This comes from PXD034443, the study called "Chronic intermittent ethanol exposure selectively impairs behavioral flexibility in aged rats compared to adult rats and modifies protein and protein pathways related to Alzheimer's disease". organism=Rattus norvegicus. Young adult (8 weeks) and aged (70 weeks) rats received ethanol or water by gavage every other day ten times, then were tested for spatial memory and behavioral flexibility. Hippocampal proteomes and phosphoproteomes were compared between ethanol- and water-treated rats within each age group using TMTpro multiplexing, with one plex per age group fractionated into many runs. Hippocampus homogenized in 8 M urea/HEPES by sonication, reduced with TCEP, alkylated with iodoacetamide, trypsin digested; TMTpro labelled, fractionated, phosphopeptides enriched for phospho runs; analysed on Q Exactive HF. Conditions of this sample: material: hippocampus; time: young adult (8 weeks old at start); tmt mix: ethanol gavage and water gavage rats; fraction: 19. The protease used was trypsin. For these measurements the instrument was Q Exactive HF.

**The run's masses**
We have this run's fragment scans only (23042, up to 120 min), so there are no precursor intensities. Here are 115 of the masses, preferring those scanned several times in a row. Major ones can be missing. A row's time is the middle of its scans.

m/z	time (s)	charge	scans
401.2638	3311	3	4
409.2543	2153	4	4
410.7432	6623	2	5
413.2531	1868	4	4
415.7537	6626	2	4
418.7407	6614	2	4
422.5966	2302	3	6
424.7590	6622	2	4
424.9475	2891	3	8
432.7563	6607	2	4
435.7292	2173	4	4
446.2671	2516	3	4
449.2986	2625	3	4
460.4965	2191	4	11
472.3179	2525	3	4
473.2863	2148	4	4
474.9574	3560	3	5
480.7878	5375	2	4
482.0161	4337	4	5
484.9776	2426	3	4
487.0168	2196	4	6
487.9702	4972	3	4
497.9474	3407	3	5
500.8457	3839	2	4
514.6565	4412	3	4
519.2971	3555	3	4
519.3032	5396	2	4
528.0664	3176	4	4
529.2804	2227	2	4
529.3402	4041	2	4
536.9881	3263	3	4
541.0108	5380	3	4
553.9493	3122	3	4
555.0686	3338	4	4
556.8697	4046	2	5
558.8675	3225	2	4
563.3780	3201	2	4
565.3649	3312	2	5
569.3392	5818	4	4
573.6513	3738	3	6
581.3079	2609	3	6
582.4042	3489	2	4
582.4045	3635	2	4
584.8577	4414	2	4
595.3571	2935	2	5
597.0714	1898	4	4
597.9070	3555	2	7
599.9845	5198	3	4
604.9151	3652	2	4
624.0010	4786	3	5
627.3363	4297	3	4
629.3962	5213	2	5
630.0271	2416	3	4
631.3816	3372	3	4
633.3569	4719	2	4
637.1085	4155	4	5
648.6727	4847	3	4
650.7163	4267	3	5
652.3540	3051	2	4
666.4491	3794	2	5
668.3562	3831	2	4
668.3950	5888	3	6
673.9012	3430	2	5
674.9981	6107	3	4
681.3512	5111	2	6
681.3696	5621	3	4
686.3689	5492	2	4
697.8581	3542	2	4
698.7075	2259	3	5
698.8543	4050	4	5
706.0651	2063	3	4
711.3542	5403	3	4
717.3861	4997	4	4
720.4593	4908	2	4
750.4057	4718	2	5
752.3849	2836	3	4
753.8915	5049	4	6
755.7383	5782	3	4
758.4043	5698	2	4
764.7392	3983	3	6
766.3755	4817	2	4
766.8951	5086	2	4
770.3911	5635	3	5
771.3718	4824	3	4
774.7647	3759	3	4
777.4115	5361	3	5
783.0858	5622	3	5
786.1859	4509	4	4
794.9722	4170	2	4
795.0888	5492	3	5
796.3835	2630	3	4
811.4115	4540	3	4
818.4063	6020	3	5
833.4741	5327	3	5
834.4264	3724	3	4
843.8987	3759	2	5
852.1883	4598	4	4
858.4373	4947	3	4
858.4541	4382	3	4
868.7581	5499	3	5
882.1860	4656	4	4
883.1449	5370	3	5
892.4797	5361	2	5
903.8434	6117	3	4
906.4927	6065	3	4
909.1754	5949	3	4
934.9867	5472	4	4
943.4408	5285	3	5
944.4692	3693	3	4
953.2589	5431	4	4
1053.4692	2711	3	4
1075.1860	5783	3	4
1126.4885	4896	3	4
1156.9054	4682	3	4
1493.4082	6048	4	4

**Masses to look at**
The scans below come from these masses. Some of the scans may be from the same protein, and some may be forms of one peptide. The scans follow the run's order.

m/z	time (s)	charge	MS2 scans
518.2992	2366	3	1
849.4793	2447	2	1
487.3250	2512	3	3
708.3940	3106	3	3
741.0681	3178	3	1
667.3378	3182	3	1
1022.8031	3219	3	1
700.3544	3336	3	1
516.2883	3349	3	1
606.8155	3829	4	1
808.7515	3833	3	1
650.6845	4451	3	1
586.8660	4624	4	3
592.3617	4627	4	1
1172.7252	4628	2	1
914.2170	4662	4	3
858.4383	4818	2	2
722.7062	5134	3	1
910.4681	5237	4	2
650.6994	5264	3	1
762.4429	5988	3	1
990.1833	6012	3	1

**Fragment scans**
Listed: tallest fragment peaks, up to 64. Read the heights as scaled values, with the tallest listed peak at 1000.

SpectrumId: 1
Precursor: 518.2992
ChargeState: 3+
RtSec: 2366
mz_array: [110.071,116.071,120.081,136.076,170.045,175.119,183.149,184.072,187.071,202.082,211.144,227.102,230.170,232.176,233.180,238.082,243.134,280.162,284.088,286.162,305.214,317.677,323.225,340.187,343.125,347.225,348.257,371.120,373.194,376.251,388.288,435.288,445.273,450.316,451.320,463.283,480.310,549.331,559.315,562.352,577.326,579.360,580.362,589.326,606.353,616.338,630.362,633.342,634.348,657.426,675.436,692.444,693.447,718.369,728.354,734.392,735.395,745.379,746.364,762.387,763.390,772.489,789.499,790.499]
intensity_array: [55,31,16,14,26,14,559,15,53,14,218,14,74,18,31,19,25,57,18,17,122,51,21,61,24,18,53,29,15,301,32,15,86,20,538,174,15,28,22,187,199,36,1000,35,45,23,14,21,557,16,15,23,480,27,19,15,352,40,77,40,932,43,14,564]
Peptide call: [TMTpro]-ASNGEPLEK[TMTpro]
Estimated confidence: 99%
Other contenders: none
Source protein: Migration and invasion enhancer 1 (Mien1, D3ZSU7)
Interpreted peaks: int. PL-CO (183.15); int. SN-H2O (184.07); int. GE (187.07); int. SN (202.08); int. PL (211.14); int. EP (227.10); int. LE (243.13); whole tag (305.21); int. EPL (340.19); y3++ (347.23); a1 (348.26); b1 (376.25); a2 (435.29); b2-H2O (445.27); y1 (451.32); b2 (463.28); a3 (549.33); b3-H2O (559.32); y2-H2O (562.35); b3 (577.33); y2 (580.36); y8++ (589.33); a4 (606.35); b4-H2O (616.34); b4 (634.35); y3-H2O (675.44); y3 (693.45); a5 (735.40); b5-H2O (745.38); b5-NH3 (746.36); b5 (763.39); y4-H2O (772.49); y4 (790.50)

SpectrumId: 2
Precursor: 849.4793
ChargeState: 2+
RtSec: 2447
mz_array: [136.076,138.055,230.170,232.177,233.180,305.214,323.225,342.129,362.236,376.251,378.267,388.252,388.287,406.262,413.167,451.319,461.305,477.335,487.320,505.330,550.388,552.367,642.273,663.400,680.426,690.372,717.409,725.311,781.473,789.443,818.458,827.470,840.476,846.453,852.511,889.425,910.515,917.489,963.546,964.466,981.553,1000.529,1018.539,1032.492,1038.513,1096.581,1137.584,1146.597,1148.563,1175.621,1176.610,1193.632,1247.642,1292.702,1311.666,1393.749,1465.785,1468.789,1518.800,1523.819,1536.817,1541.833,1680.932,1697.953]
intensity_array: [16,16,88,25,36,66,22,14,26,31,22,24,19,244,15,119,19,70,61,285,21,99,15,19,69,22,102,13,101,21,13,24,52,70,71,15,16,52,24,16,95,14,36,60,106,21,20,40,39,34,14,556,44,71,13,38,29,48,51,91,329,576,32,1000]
Peptide call: not identified

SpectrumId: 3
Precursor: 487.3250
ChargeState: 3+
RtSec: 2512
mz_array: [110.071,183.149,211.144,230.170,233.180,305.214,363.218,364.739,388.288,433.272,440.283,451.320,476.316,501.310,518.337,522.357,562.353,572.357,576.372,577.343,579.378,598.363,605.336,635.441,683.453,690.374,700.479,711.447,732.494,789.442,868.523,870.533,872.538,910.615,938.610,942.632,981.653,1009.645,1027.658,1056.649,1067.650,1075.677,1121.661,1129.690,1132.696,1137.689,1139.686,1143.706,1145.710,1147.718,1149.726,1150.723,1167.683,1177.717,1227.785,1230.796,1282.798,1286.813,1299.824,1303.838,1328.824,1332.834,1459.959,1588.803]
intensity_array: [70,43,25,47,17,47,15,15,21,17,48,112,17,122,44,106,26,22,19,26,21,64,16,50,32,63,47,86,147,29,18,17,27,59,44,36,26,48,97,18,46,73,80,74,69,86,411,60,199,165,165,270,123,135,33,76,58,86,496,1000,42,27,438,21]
Peptide call: [TMTpro]-GRPLPLAK[TMTpro]
Estimated confidence: 90%
Other contenders: none
Source protein: Family with sequence similarity 171, member B (Fam171b, D3ZTG3)
Interpreted peaks: whole tag (305.21); b4++ (364.74); y1 (451.32); b2-NH3 (501.31); b2 (518.34); y2 (522.36); b3-NH3 (598.36); y3 (635.44); b4-NH3 (711.45); y4 (732.49); a6 (910.62); b6 (938.61); y6 (942.63); a7 (981.65); b7 (1009.65); prec (1459.96)

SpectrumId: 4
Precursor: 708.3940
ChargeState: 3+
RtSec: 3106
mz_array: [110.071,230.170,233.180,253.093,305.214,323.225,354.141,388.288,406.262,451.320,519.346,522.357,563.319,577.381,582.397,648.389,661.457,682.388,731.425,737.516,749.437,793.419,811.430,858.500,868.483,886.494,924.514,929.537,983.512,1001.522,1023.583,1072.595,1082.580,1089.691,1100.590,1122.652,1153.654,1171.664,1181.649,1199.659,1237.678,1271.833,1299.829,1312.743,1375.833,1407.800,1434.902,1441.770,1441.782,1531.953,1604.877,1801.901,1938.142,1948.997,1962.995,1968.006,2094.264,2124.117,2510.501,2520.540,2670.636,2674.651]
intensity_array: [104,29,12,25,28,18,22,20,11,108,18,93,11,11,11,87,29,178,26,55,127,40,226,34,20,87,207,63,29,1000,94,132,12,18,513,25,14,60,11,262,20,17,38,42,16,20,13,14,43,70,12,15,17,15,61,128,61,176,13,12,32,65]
Peptide call: [TMTpro]-TLETHDVVIEC[Carbamidomethyl]AK[TMTpro]
Estimated confidence: 99%
Other contenders: none
Source protein: Hamartin (Tsc1, Q9Z136)
Interpreted peaks: immonium H (110.07); int. HD (253.09); whole tag (305.21); int. THD (354.14); b1 (406.26); y1 (451.32); b2 (519.35); y2 (522.36); b3 (648.39); y3 (682.39); b4-H2O (731.43); b4 (749.44); y4-H2O (793.42); y4 (811.43); a5 (858.50); b5-H2O (868.48); b5 (886.49); y5 (924.51); b6-H2O (983.51); b6 (1001.52); y6 (1023.58); a7 (1072.60); b7-H2O (1082.58); b7 (1100.59); y7 (1122.65); a8 (1171.66); b8-H2O (1181.65); b8 (1199.66); y8 (1237.68); b9 (1312.74); b10 (1441.78)

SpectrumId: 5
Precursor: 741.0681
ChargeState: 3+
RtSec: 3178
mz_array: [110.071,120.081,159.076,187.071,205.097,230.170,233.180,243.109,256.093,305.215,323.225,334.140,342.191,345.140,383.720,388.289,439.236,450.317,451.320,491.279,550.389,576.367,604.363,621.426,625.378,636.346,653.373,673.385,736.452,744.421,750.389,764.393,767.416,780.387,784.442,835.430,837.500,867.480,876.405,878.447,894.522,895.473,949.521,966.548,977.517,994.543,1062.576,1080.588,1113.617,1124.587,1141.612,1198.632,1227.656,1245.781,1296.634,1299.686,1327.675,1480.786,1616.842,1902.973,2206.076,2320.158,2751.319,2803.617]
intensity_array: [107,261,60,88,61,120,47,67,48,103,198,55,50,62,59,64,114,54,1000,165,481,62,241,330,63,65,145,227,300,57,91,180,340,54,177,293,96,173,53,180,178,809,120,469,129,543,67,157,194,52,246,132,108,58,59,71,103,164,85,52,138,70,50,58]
Peptide call: QGRPTINQVFGEGTDAVK[TMTpro]
Estimated confidence: 99%
Other contenders: none
Source protein: TIAM Rac1 associated GEF 1 (Tiam1, A0ABK0LCY7)
Interpreted peaks: immonium F (120.08); int. GT (159.08); int. GE (187.07); int. FG (205.10); int. NQ (243.11); whole tag (305.22); int. FGE (334.14); b3 (342.19); int. GEGT (345.14); y1 (451.32); y2 (550.39); y3 (621.43); a6 (625.38); b6-NH3 (636.35); b6 (653.37); y4 (736.45); b7-NH3 (750.39); b7 (767.42); y5 (837.50); a8 (867.48); b8-NH3 (878.45); y6 (894.52); b8 (895.47); a9 (966.55); b9-NH3 (977.52); b9 (994.54); y8-H2O (1062.58); y8 (1080.59); a10 (1113.62); b10-NH3 (1124.59); b10 (1141.61); b11 (1198.63); y9 (1227.66); a12 (1299.69); b12 (1327.68)

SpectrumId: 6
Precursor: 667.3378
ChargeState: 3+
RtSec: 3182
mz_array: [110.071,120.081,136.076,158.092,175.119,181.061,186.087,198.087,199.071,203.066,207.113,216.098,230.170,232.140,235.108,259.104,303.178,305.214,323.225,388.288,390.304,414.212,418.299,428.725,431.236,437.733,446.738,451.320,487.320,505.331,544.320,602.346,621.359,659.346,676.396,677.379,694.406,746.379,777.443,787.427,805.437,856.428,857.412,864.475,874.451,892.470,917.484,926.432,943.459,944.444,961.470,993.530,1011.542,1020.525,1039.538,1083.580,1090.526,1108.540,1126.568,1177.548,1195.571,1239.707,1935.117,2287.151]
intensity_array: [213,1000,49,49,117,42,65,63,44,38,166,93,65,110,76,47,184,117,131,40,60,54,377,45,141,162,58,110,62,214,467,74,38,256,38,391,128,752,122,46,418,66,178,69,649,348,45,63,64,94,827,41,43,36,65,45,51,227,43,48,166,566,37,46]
Peptide call: [TMTpro]-LSDGQSFSQSDLQAGR
Estimated confidence: 99%
Other contenders: none
Source protein: Chondroitin sulfate proteoglycan 4 (Cspg4, Q00657)
Interpreted peaks: immonium F (120.08); y1-NH3 (158.09); y1 (175.12); int. GQ (186.09); int. QS-H2O (198.09); int. SD (203.07); int. SF-CO (207.11); int. QS (216.10); y2 (232.14); int. SF (235.11); y3 (303.18); whole tag (305.21); a1 (390.30); y4-NH3 (414.21); b1 (418.30); y4 (431.24); b2-H2O (487.32); b2 (505.33); y5 (544.32); b3-H2O (602.35); y6 (659.35); b4 (677.38); y7 (746.38); a5 (777.44); b5-H2O (787.43); b5 (805.44); y8-H2O (856.43); y8-NH3 (857.41); a6 (864.48); b6 (892.47); y9-H2O (943.46); y9-NH3 (944.44); y9 (961.47); a7 (1011.54); b7 (1039.54); y10-H2O (1090.53); y10 (1108.54); b8 (1126.57); y11 (1195.57)

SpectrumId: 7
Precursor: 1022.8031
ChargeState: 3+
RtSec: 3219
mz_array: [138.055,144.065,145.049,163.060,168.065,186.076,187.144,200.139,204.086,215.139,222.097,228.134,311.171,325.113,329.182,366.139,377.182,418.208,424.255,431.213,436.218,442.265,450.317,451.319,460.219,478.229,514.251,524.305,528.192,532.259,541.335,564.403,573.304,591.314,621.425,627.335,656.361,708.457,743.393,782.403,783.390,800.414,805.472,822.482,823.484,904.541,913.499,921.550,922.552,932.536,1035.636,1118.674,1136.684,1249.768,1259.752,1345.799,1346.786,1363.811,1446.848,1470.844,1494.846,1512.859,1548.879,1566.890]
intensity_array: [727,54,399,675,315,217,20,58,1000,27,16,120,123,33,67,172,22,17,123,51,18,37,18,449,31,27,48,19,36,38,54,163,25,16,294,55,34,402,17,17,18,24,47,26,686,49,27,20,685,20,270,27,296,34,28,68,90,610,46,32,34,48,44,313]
Peptide call: unassigned

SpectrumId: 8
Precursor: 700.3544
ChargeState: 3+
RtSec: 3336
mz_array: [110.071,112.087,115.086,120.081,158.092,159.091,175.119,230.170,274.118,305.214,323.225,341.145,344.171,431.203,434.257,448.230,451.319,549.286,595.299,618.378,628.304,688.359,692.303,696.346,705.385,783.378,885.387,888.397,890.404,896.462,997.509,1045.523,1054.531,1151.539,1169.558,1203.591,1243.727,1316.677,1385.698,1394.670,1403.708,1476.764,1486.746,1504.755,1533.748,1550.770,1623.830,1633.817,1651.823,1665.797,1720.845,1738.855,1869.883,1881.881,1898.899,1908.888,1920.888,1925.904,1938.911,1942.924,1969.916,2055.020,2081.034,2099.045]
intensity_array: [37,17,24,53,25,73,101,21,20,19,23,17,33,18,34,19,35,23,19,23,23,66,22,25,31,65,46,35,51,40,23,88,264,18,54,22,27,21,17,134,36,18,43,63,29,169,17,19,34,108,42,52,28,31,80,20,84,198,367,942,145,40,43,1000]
Peptide call: [TMTpro]-EDRPQDGTLSTFSWR
Estimated confidence: 99%
Other contenders: none
Source protein: Chondroitin sulfate proteoglycan 4 (Cspg4, Q00657)
Interpreted peaks: immonium R-NH3 (112.09); immonium F (120.08); y1-NH3 (158.09); immonium W (159.09); y1 (175.12); whole tag (305.21); int. PQD (341.15); y2-NH3 (344.17); y3-NH3 (431.20); b1 (434.26); y3 (448.23); b2 (549.29); y4 (595.30); b3-NH3 (688.36); y5 (696.35); b3 (705.39); y6 (783.38); y7 (896.46); y8 (997.51); b6 (1045.52); y9 (1054.53); y10-H2O (1151.54); y10 (1169.56); b8 (1203.59); b9 (1316.68); b10-H2O (1385.70); y12 (1394.67); b10 (1403.71); a11 (1476.76); b11-H2O (1486.75); b11 (1504.76); y13-NH3 (1533.75); y13 (1550.77); a12 (1623.83); b12-H2O (1633.82); b12 (1651.82); y14 (1665.80); b13-H2O (1720.85); b13 (1738.86); prec (2099.05)

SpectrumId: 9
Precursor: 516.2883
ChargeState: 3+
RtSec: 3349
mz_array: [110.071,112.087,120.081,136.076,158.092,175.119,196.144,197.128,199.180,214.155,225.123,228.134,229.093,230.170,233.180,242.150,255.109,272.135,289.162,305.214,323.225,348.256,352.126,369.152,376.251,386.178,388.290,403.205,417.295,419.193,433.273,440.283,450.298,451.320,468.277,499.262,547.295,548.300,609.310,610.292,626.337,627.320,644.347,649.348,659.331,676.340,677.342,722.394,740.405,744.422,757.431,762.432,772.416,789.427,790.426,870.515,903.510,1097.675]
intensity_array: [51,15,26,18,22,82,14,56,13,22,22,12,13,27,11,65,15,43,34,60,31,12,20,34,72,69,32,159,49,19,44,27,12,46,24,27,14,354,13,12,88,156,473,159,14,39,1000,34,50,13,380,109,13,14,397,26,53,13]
Peptide call: [TMTpro]-AGDEILQINNR
Estimated confidence: 99%
Other contenders: none
Source protein: TIAM Rac1 associated GEF 1 (Tiam1, A0ABK0LCY7)
Interpreted peaks: immonium R-NH3 (112.09); y1-NH3 (158.09); y1 (175.12); int. LQ-CO (214.16); int. IN (228.13); int. NN (229.09); int. LQ (242.15); y2-NH3 (272.14); y2 (289.16); whole tag (305.21); a1 (348.26); b1 (376.25); y3-NH3 (386.18); y3 (403.21); b2 (433.27); y4-NH3 (499.26); b3 (548.30); y5-NH3 (627.32); y5 (644.35); a4 (649.35); b4-H2O (659.33); b4 (677.34); y6-NH3 (740.41); y6 (757.43); a5 (762.43); b5-H2O (772.42); b5 (790.43); y7 (870.52); b6 (903.51)

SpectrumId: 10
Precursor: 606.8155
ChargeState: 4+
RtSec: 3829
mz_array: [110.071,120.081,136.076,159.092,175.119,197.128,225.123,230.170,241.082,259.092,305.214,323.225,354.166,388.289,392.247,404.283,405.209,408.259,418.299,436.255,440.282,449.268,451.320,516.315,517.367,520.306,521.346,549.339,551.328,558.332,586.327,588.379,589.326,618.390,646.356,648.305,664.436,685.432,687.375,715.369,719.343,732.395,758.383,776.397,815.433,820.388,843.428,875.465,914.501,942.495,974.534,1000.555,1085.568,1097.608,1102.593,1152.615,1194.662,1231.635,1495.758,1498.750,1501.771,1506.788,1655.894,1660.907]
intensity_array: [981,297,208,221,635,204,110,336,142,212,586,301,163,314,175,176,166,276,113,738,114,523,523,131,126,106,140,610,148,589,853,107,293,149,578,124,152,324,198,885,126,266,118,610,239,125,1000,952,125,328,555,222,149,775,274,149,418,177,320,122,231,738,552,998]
Peptide call: [Acetyl]-SSDTSQAVITTPPPPSMPHK[TMTpro]
Estimated confidence: 90%
Other contenders: none
Source protein: Gamma-adducin (Add3, Q62847)
Interpreted peaks: immonium H (110.07); whole tag (305.21); y1 (451.32); y2 (588.38); y8-NH3++ (589.33); y9++ (646.36); y3 (685.43); y6 (1000.56); y7 (1097.61); y8 (1194.66)

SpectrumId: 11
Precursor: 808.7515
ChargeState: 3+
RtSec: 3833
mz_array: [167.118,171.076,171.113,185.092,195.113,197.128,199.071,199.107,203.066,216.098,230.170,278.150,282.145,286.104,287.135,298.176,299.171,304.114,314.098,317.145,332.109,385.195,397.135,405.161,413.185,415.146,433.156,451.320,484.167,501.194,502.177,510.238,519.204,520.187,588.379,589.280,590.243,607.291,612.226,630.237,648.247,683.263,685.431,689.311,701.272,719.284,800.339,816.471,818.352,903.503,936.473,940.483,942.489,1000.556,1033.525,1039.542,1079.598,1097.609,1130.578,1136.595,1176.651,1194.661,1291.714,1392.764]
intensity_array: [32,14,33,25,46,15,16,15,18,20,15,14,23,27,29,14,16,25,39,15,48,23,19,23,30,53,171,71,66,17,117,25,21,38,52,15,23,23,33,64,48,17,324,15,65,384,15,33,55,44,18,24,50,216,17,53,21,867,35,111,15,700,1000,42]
The same neutral mass as scan 10, in a different charge state and at about the same time. The peaks in common include scan 10's y1, y2, y3, y6, y7 and y8.
Peptide call: [Acetyl]-SSDTSQAVITTPPPPSMPHK[TMTpro]
Estimated confidence: 99%
Other contenders: none
Source protein: Gamma-adducin (Add3, Q62847)
Interpreted peaks: int. PP-CO (167.12); int. AV (171.11); int. PS (185.09); int. PP (195.11); b2-H2O (199.07); int. TP (199.11); int. SD (203.07); int. SQ (216.10); int. PPS (282.15); int. SQA (287.14); int. QAV (299.17); a3 (304.11); b3-H2O (314.10); int. TSQ (317.15); b3 (332.11); a4 (405.16); int. PPSM (413.19); b4-H2O (415.15); b4 (433.16); y1 (451.32); b5-H2O (502.18); int. PPPSM (510.24); b5 (520.19); y2 (588.38); int. PPPPSM (607.29); b6-H2O (630.24); b6 (648.25); y3 (685.43); b7-H2O (701.27); b7 (719.28); b8-H2O (800.34); y4 (816.47); b8 (818.35); y5 (903.50); y6 (1000.56); y7-H2O (1079.60); y7 (1097.61); y8-H2O (1176.65); y8 (1194.66); y9 (1291.71); y10 (1392.76)

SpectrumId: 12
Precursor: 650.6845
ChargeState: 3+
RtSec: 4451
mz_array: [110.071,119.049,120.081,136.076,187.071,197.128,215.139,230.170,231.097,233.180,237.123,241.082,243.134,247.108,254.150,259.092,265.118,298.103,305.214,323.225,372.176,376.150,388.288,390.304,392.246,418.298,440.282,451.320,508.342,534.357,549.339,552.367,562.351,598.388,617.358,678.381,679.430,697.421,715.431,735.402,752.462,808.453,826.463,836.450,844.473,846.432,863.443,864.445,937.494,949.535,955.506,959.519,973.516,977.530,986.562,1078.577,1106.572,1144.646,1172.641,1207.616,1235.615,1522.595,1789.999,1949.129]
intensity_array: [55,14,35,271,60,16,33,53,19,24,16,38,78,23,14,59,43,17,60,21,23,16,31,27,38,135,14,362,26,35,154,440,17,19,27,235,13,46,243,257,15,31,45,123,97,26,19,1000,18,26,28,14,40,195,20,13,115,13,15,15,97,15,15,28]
Peptide call: [TMTpro]-LMEGELEEYTK[TMTpro]
Estimated confidence: 99%
Other contenders: none
Source protein: Gamma-adducin (Add3, Q62847)
Interpreted peaks: immonium Y (136.08); int. EG (187.07); int. EL-CO (215.14); int. EE-CO (231.10); int. YT-CO (237.12); int. EE-H2O (241.08); int. EL (243.13); int. YT-H2O (247.11); int. EE (259.09); int. YT (265.12); whole tag (305.21); int. ELE (372.18); a1 (390.30); b1 (418.30); y1 (451.32); y2-H2O (534.36); b2 (549.34); y2 (552.37); b3 (678.38); y3-H2O (697.42); y3 (715.43); b4 (735.40); y4-H2O (826.46); a5 (836.45); y4 (844.47); b5-H2O (846.43); b5 (864.45); a6 (949.54); y5-H2O (955.51); b6-H2O (959.52); y5 (973.52); b6 (977.53); a7 (1078.58); b7 (1106.57); a8 (1207.62); b8 (1235.62)

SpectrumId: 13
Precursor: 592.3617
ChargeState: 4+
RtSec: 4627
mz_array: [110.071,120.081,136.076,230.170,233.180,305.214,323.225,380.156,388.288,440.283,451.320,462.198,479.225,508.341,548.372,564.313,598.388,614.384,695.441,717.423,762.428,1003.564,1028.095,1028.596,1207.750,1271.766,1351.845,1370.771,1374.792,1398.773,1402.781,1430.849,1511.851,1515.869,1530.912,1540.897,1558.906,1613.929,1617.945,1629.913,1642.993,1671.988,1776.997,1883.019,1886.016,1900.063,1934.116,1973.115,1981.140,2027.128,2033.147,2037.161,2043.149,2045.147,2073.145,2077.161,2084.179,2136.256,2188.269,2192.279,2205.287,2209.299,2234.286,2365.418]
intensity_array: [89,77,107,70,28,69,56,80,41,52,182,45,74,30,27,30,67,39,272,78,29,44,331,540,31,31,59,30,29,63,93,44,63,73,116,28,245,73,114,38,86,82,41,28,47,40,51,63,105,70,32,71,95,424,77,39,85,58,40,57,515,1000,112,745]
Peptide call: [TMTpro]-K[TMTpro]TQEILSQLPFK[TMTpro], carrying a sodium ion in place of a proton (+21.982 Da) at an undetermined site
Estimated confidence: 40%
Other contenders: something else 60%
Source protein: Glutaredoxin-1 (Glrx, Q9ESH6), if the peptide is right
Interpreted peaks: immonium F (120.08); whole tag (305.21); y1 (451.32); y2 (598.39); y3 (695.44); b7 (1430.85); y10-NH3 (1511.85); a8 (1530.91); b8-H2O (1540.90); b8 (1558.91); y11 (1629.91); b9 (1671.99)

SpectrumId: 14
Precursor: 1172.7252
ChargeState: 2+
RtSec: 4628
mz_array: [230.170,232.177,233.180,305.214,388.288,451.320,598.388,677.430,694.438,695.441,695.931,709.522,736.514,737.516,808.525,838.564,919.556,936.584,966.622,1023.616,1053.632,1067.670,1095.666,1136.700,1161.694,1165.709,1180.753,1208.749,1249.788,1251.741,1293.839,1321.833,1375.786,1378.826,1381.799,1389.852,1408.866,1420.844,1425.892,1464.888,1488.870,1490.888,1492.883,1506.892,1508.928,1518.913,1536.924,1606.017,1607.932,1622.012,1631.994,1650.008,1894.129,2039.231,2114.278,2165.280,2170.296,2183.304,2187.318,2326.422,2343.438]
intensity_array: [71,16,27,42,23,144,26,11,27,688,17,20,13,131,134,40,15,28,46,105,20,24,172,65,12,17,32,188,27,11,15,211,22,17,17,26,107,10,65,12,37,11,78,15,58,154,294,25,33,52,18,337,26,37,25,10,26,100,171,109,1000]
Peptide call: [TMTpro]-K[TMTpro]TQEILSQLPFK[TMTpro]
Estimated confidence: 99%
Other contenders: none
Source protein: Glutaredoxin-1 (Glrx, Q9ESH6)
Interpreted peaks: whole tag (305.21); y1 (451.32); y2 (598.39); y3-H2O (677.43); y3 (695.44); b7-H2O++ (695.93); a1 (709.52); b1 (737.52); y4 (808.53); b2 (838.56); y5-NH3 (919.56); y5 (936.58); b3 (966.62); y6 (1023.62); a4 (1067.67); b4 (1095.67); y7 (1136.70); a5 (1180.75); b5 (1208.75); y8 (1249.79); a6 (1293.84); b6 (1321.83); y9 (1378.83); b7 (1408.87); y10-H2O (1488.87); y10 (1506.89); a8 (1508.93); b8-H2O (1518.91); b8 (1536.92); y11 (1607.93); a9 (1622.01); b9-H2O (1631.99); b9 (1650.01); b11 (1894.13)

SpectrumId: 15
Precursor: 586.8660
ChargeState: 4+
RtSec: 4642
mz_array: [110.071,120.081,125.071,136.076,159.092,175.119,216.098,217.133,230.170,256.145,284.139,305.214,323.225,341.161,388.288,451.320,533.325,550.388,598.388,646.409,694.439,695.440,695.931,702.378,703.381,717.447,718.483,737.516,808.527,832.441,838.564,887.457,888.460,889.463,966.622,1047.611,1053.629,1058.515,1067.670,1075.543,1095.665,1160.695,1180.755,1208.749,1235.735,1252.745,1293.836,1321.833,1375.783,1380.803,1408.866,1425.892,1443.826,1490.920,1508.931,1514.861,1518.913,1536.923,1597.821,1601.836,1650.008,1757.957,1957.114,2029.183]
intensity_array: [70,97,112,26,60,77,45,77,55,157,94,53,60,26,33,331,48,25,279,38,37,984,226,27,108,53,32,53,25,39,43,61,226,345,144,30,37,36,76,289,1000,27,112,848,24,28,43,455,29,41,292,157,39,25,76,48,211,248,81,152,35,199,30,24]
The same neutral mass as scan 14, in a different charge state and at about the same time. Recurring here: scan 14's b6, b7, b8, b9, y1, y2, y3 and y4.
Peptide call: [TMTpro]-K[TMTpro]TQEILSQLPFK[TMTpro]
Estimated confidence: 99%
Other contenders: none
Source protein: Glutaredoxin-1 (Glrx, Q9ESH6)
Interpreted peaks: immonium F (120.08); int. SQ (216.10); whole tag (305.21); y1 (451.32); y2 (598.39); y3 (695.44); b7-H2O++ (695.93); b1 (737.52); y4 (808.53); b2 (838.56); b3 (966.62); a4 (1067.67); b4 (1095.67); a5 (1180.76); b5 (1208.75); a6 (1293.84); b6 (1321.83); b7 (1408.87); a8 (1508.93); b8-H2O (1518.91); b8 (1536.92); b9 (1650.01)

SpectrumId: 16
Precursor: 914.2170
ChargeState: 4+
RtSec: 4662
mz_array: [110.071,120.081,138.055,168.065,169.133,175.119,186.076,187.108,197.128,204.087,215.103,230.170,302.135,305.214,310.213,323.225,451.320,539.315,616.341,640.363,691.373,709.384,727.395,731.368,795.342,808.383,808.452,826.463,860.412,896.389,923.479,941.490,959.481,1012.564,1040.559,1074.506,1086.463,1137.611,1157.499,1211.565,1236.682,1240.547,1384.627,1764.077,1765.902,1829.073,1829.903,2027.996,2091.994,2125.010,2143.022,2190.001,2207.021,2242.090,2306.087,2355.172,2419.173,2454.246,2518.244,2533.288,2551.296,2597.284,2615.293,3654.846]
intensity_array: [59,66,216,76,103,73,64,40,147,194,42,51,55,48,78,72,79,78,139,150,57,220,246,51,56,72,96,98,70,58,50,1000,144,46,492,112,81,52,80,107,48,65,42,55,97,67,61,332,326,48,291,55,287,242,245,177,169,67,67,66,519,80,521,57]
Peptide call: [TMTpro]-SFTSVDVPVIVNGK[TMTpro]DEM[Oxidation]HDVEDELAQR
Estimated confidence: 99%
Other contenders: none
Source protein: Gamma-adducin (Add3, Q62847)
Interpreted peaks: immonium H (110.07); immonium F (120.08); int. VP-CO (169.13); y1 (175.12); int. SV (187.11); int. VP (197.13); int. VD (215.10); int. SVD (302.14); whole tag (305.21); int. PVI (310.21); b2 (539.32); y5 (616.34); b3 (640.36); b4-H2O (709.38); b4 (727.40); y6 (731.37); b5-H2O (808.45); b5 (826.46); y7 (860.41); b6-H2O (923.48); b6 (941.49); y8 (959.48); a7 (1012.56); b7 (1040.56); y9 (1074.51); b8 (1137.61); y10 (1211.57); b9 (1236.68); y15-CH4SO (2028.00); y15 (2091.99); y20-NH3 (2597.28)

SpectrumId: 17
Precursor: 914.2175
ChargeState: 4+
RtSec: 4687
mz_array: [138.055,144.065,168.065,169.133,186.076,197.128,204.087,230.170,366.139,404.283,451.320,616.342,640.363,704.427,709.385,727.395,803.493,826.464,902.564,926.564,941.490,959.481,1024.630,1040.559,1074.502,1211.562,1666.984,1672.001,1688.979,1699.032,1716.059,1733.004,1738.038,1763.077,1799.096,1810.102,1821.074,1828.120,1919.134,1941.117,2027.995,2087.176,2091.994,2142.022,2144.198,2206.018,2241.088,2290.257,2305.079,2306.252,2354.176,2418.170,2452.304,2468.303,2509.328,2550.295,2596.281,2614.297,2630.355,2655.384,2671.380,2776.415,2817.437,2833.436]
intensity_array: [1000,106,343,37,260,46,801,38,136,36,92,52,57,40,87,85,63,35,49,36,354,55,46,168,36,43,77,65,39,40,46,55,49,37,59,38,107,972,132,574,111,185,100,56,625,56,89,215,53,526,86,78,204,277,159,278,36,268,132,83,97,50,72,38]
Same precursor as scan 16 and at about the same time. Recurring here: that scan's b5, b6, b7, y5, y8, y9, y10 and y15.
Peptide call: [TMTpro]-SFTSVDVPVIVNGK[TMTpro]DEM[Oxidation]HDVEDELAQR
Estimated confidence: 99%
Other contenders: none
Source protein: Gamma-adducin (Add3, Q62847)
Interpreted peaks: y5 (616.34); b3 (640.36); b4-H2O (709.39); b4 (727.40); b5 (826.46); b6 (941.49); y8 (959.48); b7 (1040.56); y9 (1074.50); y10 (1211.56); y15-CH4SO (2028.00); y15 (2091.99); y16 (2206.02); y18 (2418.17); y20-H2O (2596.28); y20 (2614.30)

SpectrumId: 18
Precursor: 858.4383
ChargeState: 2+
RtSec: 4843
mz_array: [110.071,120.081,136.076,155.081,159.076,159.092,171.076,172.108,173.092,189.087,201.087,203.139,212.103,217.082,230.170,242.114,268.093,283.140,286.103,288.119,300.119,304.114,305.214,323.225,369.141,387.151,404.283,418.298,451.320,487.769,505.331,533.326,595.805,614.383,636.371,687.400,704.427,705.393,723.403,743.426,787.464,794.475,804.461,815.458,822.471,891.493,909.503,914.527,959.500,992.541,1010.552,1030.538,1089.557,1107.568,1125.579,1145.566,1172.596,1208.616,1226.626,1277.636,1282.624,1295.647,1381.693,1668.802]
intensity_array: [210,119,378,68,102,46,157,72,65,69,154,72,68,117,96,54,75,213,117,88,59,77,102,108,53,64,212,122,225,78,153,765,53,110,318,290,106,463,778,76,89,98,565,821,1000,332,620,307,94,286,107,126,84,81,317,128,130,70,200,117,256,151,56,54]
Peptide call: [TMTpro]-VTMSVSTDTSAEAL
Estimated confidence: 99%
Other contenders: none
Source protein: Cannabinoid receptor 1 (Cnr1, P20272)
Interpreted peaks: int. SA (159.08); int. ST-H2O (171.08); int. AE-CO (173.09); int. ST (189.09); int. AE (201.09); y2 (203.14); int. TD (217.08); int. STD-H2O (286.10); int. SAE (288.12); int. STD (304.11); whole tag (305.21); b1 (404.28); b2 (505.33); b3 (636.37); b4-H2O (705.39); b4 (723.40); a5 (794.48); b5-H2O (804.46); b5 (822.47); b6-H2O (891.49); b6 (909.50); b7-H2O (992.54); b7 (1010.55); b8-H2O (1107.57); b8 (1125.58); b9-H2O (1208.62); b9 (1226.63); b10-H2O (1295.65)

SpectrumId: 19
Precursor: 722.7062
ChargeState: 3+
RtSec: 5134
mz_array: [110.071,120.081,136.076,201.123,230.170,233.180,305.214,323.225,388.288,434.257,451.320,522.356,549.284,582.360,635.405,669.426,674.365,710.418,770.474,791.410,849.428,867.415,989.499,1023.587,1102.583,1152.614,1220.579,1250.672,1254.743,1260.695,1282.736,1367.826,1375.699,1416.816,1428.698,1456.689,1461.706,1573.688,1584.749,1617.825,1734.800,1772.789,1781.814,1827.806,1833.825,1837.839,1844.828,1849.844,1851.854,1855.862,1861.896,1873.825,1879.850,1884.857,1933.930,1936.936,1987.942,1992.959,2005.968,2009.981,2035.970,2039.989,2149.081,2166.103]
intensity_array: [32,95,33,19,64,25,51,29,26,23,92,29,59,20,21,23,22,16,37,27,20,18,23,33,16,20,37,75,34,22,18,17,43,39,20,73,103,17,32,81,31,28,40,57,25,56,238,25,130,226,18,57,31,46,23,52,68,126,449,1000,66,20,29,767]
Peptide call: [TMTpro]-EDLEC[Carbamidomethyl]LIQEQMK[TMTpro], carrying a sodium ion in place of a proton (+21.982 Da) at an undetermined site
Estimated confidence: 40%
Other contenders: something else 60%
Source protein: Gamma-adducin (Add3, Q62847), if the peptide is right
Interpreted peaks: whole tag (305.21); b1 (434.26); y1 (451.32); b2 (549.28); y2 (582.36); y3 (710.42); b4 (791.41); y5 (989.50); y6 (1102.58); y8 (1375.70); a9 (1428.70); b9 (1456.69); b10 (1584.75); y10 (1617.83); prec (2166.10)

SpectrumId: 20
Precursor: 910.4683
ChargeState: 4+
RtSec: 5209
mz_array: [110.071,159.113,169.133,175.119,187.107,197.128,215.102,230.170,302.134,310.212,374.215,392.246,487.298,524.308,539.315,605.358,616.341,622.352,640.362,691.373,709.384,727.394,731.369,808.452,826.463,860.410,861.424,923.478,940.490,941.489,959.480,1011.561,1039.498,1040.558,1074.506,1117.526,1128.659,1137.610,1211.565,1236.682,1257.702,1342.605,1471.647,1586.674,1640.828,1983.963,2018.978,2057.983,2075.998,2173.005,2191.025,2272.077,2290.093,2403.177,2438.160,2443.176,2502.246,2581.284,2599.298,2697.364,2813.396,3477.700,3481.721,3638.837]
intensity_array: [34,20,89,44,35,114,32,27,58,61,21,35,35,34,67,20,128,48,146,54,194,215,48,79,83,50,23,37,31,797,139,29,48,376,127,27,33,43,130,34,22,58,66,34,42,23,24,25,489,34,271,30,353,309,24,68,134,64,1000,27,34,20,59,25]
Compared with scan 16, the neutral mass is about 14.99 Da lighter. Recurring here: scan 16's b9, y1, y5, y6, y7, y8, y9 and y10.
Peptide call: [TMTpro]-SFTSVDVPVIVN[Deamidated]GK[TMTpro]DEMHDVEDELAQR
Estimated confidence: 99%
Other contenders: none
Source protein: Gamma-adducin (Add3, Q62847)
Interpreted peaks: immonium H (110.07); int. SV-CO (159.11); int. VP-CO (169.13); y1 (175.12); int. SV (187.11); int. VP (197.13); int. VD (215.10); int. SVD (302.13); int. PVI (310.21); y3 (374.22); b1 (392.25); y4 (487.30); int. PVIVN[Deamidated] (524.31); b2 (539.32); int. N[Deamidated]GK[TMTpro] (605.36); y5 (616.34); b3-H2O (622.35); b3 (640.36); b4-H2O (709.38); b4 (727.39); y6 (731.37); b5-H2O (808.45); b5 (826.46); y7 (860.41); b6-H2O (923.48); b6 (941.49); y8 (959.48); b7 (1040.56); y9 (1074.51); b8 (1137.61); y10 (1211.57); b9 (1236.68); y11 (1342.61); y12 (1471.65); y13 (1586.67); y14 (2018.98); y15-H2O (2057.98); y15 (2076.00); y16-H2O (2173.01); y16 (2191.03); y17-H2O (2272.08); y17 (2290.09); y18 (2403.18); y19 (2502.25); y20-H2O (2581.28); y20 (2599.30); y22 (2813.40); prec (3638.84)

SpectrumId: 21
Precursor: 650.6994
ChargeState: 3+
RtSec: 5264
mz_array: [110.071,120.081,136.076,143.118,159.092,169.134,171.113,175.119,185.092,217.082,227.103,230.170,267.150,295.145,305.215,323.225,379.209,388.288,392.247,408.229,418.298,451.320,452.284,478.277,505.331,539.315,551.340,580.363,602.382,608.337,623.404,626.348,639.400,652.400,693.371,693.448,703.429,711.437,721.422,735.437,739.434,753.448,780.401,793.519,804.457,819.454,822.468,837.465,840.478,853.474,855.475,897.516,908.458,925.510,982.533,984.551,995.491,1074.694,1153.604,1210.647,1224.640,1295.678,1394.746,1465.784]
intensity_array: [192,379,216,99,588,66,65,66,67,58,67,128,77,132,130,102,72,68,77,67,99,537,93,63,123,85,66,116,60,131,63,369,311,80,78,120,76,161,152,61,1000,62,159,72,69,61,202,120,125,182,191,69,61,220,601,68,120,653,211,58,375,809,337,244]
Peptide call: [TMTpro]-FSSLWGLDTTSK[TMTpro]
Estimated confidence: 99%
Other contenders: none
Source protein: TIAM Rac1 associated GEF 1 (Tiam1, A0ABK0LCY7)
Interpreted peaks: immonium F (120.08); int. GL-CO (143.12); immonium W (159.09); int. GL (171.11); int. DT (217.08); whole tag (305.22); y1 (451.32); b1 (452.28); b2 (539.32); b3-H2O (608.34); b3 (626.35); y3 (639.40); a4 (711.44); b4-H2O (721.42); b4 (739.43); y5-H2O (837.47); y5 (855.48); a5 (897.52); b5 (925.51); b6 (982.53); b8 (1210.65)

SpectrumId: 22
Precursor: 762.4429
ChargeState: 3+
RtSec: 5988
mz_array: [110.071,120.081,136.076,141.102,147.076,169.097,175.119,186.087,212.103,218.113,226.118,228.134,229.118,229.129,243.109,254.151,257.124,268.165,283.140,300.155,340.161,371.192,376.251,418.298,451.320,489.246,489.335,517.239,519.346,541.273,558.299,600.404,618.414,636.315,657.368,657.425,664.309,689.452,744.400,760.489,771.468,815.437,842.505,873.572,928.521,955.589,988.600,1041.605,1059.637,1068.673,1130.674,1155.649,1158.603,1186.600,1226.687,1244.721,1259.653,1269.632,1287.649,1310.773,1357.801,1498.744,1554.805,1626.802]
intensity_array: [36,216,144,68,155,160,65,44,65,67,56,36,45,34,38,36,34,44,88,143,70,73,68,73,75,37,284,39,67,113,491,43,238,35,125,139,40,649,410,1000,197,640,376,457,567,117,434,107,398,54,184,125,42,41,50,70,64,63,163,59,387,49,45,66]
Peptide call: [TMTpro]-ITVAALDAANLLASVPASQR
Estimated confidence: 99%
Other contenders: none
Source protein: Chondroitin sulfate proteoglycan 4 (Cspg4, Q00657)
Interpreted peaks: int. PA-CO (141.10); int. PA (169.10); y1 (175.12); int. AN (186.09); int. NL (228.13); int. LD (229.12); int. AAN (257.12); int. VPA (268.17); int. ALD (300.16); int. AALD (371.19); b1 (418.30); b2 (519.35); y5-NH3 (541.27); y5 (558.30); b3-H2O (600.40); b3 (618.41); y6 (657.37); b4 (689.45); y7 (744.40); b5 (760.49); y8 (815.44); b6 (873.57); y9 (928.52); b7 (988.60); y10 (1041.61); b8 (1059.64); b9 (1130.67); y11 (1155.65); y12 (1226.69); b10 (1244.72); b11 (1357.80)

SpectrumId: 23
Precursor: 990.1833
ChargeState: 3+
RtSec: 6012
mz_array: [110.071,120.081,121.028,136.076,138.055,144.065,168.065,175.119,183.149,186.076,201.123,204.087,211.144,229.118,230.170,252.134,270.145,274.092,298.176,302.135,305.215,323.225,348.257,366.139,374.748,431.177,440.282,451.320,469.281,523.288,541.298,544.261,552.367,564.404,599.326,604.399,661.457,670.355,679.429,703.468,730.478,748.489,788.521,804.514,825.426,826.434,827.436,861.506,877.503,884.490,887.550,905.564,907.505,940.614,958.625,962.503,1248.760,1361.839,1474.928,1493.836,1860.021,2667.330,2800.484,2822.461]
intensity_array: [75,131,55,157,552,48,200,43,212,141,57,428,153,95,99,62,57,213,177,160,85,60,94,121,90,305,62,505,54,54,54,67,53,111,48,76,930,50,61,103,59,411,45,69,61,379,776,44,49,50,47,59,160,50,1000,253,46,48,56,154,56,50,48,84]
Peptide call: SDVEIPATVTAFSFEDDSVPLSPLK[TMTpro]
Estimated confidence: 90%
Other contenders: none
Source protein: Gamma-adducin (Add3, Q62847)
Interpreted peaks: immonium F (120.08); int. PAT-H2O (252.13); int. PAT (270.15); int. PLS (298.18); b3 (302.14); whole tag (305.22); y4++ (374.75); b4 (431.18); y1 (451.32); int. PATVTA (541.30); b5 (544.26); y2 (564.40); y3 (661.46); y4-H2O (730.48); y4 (748.49); y6-H2O (940.61); y6 (958.63)

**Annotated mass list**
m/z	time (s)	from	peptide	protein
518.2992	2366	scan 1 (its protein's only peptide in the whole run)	[TMTpro]-ASNGEPLEK[TMTpro]	Mien1 (rests on one peptide)
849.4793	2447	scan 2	not assigned	-
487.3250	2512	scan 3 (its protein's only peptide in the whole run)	[TMTpro]-GRPLPLAK[TMTpro]	Fam171b (rests on one peptide)
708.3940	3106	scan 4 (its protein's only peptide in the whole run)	[TMTpro]-TLETHDVVIEC[Carbamidomethyl]AK[TMTpro]	Tsc1 (rests on one peptide)
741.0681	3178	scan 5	QGRPTINQVFGEGTDAVK[TMTpro]	Tiam1
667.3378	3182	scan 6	[TMTpro]-LSDGQSFSQSDLQAGR	Cspg4
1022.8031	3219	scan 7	not assigned	-
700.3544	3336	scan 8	[TMTpro]-EDRPQDGTLSTFSWR	Cspg4
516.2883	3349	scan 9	[TMTpro]-AGDEILQINNR	Tiam1
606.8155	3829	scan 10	[Acetyl]-SSDTSQAVITTPPPPSMPHK[TMTpro]	Add3
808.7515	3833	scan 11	[Acetyl]-SSDTSQAVITTPPPPSMPHK[TMTpro]	Add3
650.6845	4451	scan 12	[TMTpro]-LMEGELEEYTK[TMTpro]	Add3
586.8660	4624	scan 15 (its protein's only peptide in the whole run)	[TMTpro]-K[TMTpro]TQEILSQLPFK[TMTpro]	Glrx (rests on one peptide)
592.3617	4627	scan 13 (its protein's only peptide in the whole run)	[TMTpro]-K[TMTpro]TQEILSQLPFK[TMTpro] + a sodium ion in place of a proton (+21.982 Da) (site open) (only a guess)	Glrx, if the peptide is right (rests on one peptide)
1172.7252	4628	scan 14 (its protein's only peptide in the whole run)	[TMTpro]-K[TMTpro]TQEILSQLPFK[TMTpro]	Glrx (rests on one peptide)
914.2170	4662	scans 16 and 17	[TMTpro]-SFTSVDVPVIVNGK[TMTpro]DEM[Oxidation]HDVEDELAQR	Add3
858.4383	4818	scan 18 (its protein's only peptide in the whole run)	[TMTpro]-VTMSVSTDTSAEAL	Cnr1 (rests on one peptide)
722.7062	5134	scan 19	[TMTpro]-EDLEC[Carbamidomethyl]LIQEQMK[TMTpro], carrying a sodium ion in place of a proton (+21.982 Da) at an undetermined site (only a guess)	Add3, if the peptide is right
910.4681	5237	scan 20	[TMTpro]-SFTSVDVPVIVN[Deamidated]GK[TMTpro]DEMHDVEDELAQR	Add3
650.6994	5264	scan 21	[TMTpro]-FSSLWGLDTTSK[TMTpro]	Tiam1
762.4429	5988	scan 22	[TMTpro]-ITVAALDAANLLASVPASQR	Cspg4
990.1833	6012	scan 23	SDVEIPATVTAFSFEDDSVPLSPLK[TMTpro]	Add3

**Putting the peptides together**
- Scans 5, 9 and 21: 3 peptides of TIAM Rac1 associated GEF 1 (Tiam1, A0ABK0LCY7). These scans cover residues 711-722, 725-742 and 909-919 of its 1609 residues.
- Scans 6, 8 and 22: 3 peptides of Chondroitin sulfate proteoglycan 4 (Cspg4, Q00657). These scans cover residues 845-860, 1413-1427 and 1727-1746 of its 2326 residues.
- Scans 10, 11, 12, 16, 17, 20 and 23: 4 peptides of Gamma-adducin (Add3, Q62847). These scans cover residues 2-21, 402-426, 557-567 and 618-644 of its 705 residues. Scan 19 may belong here too.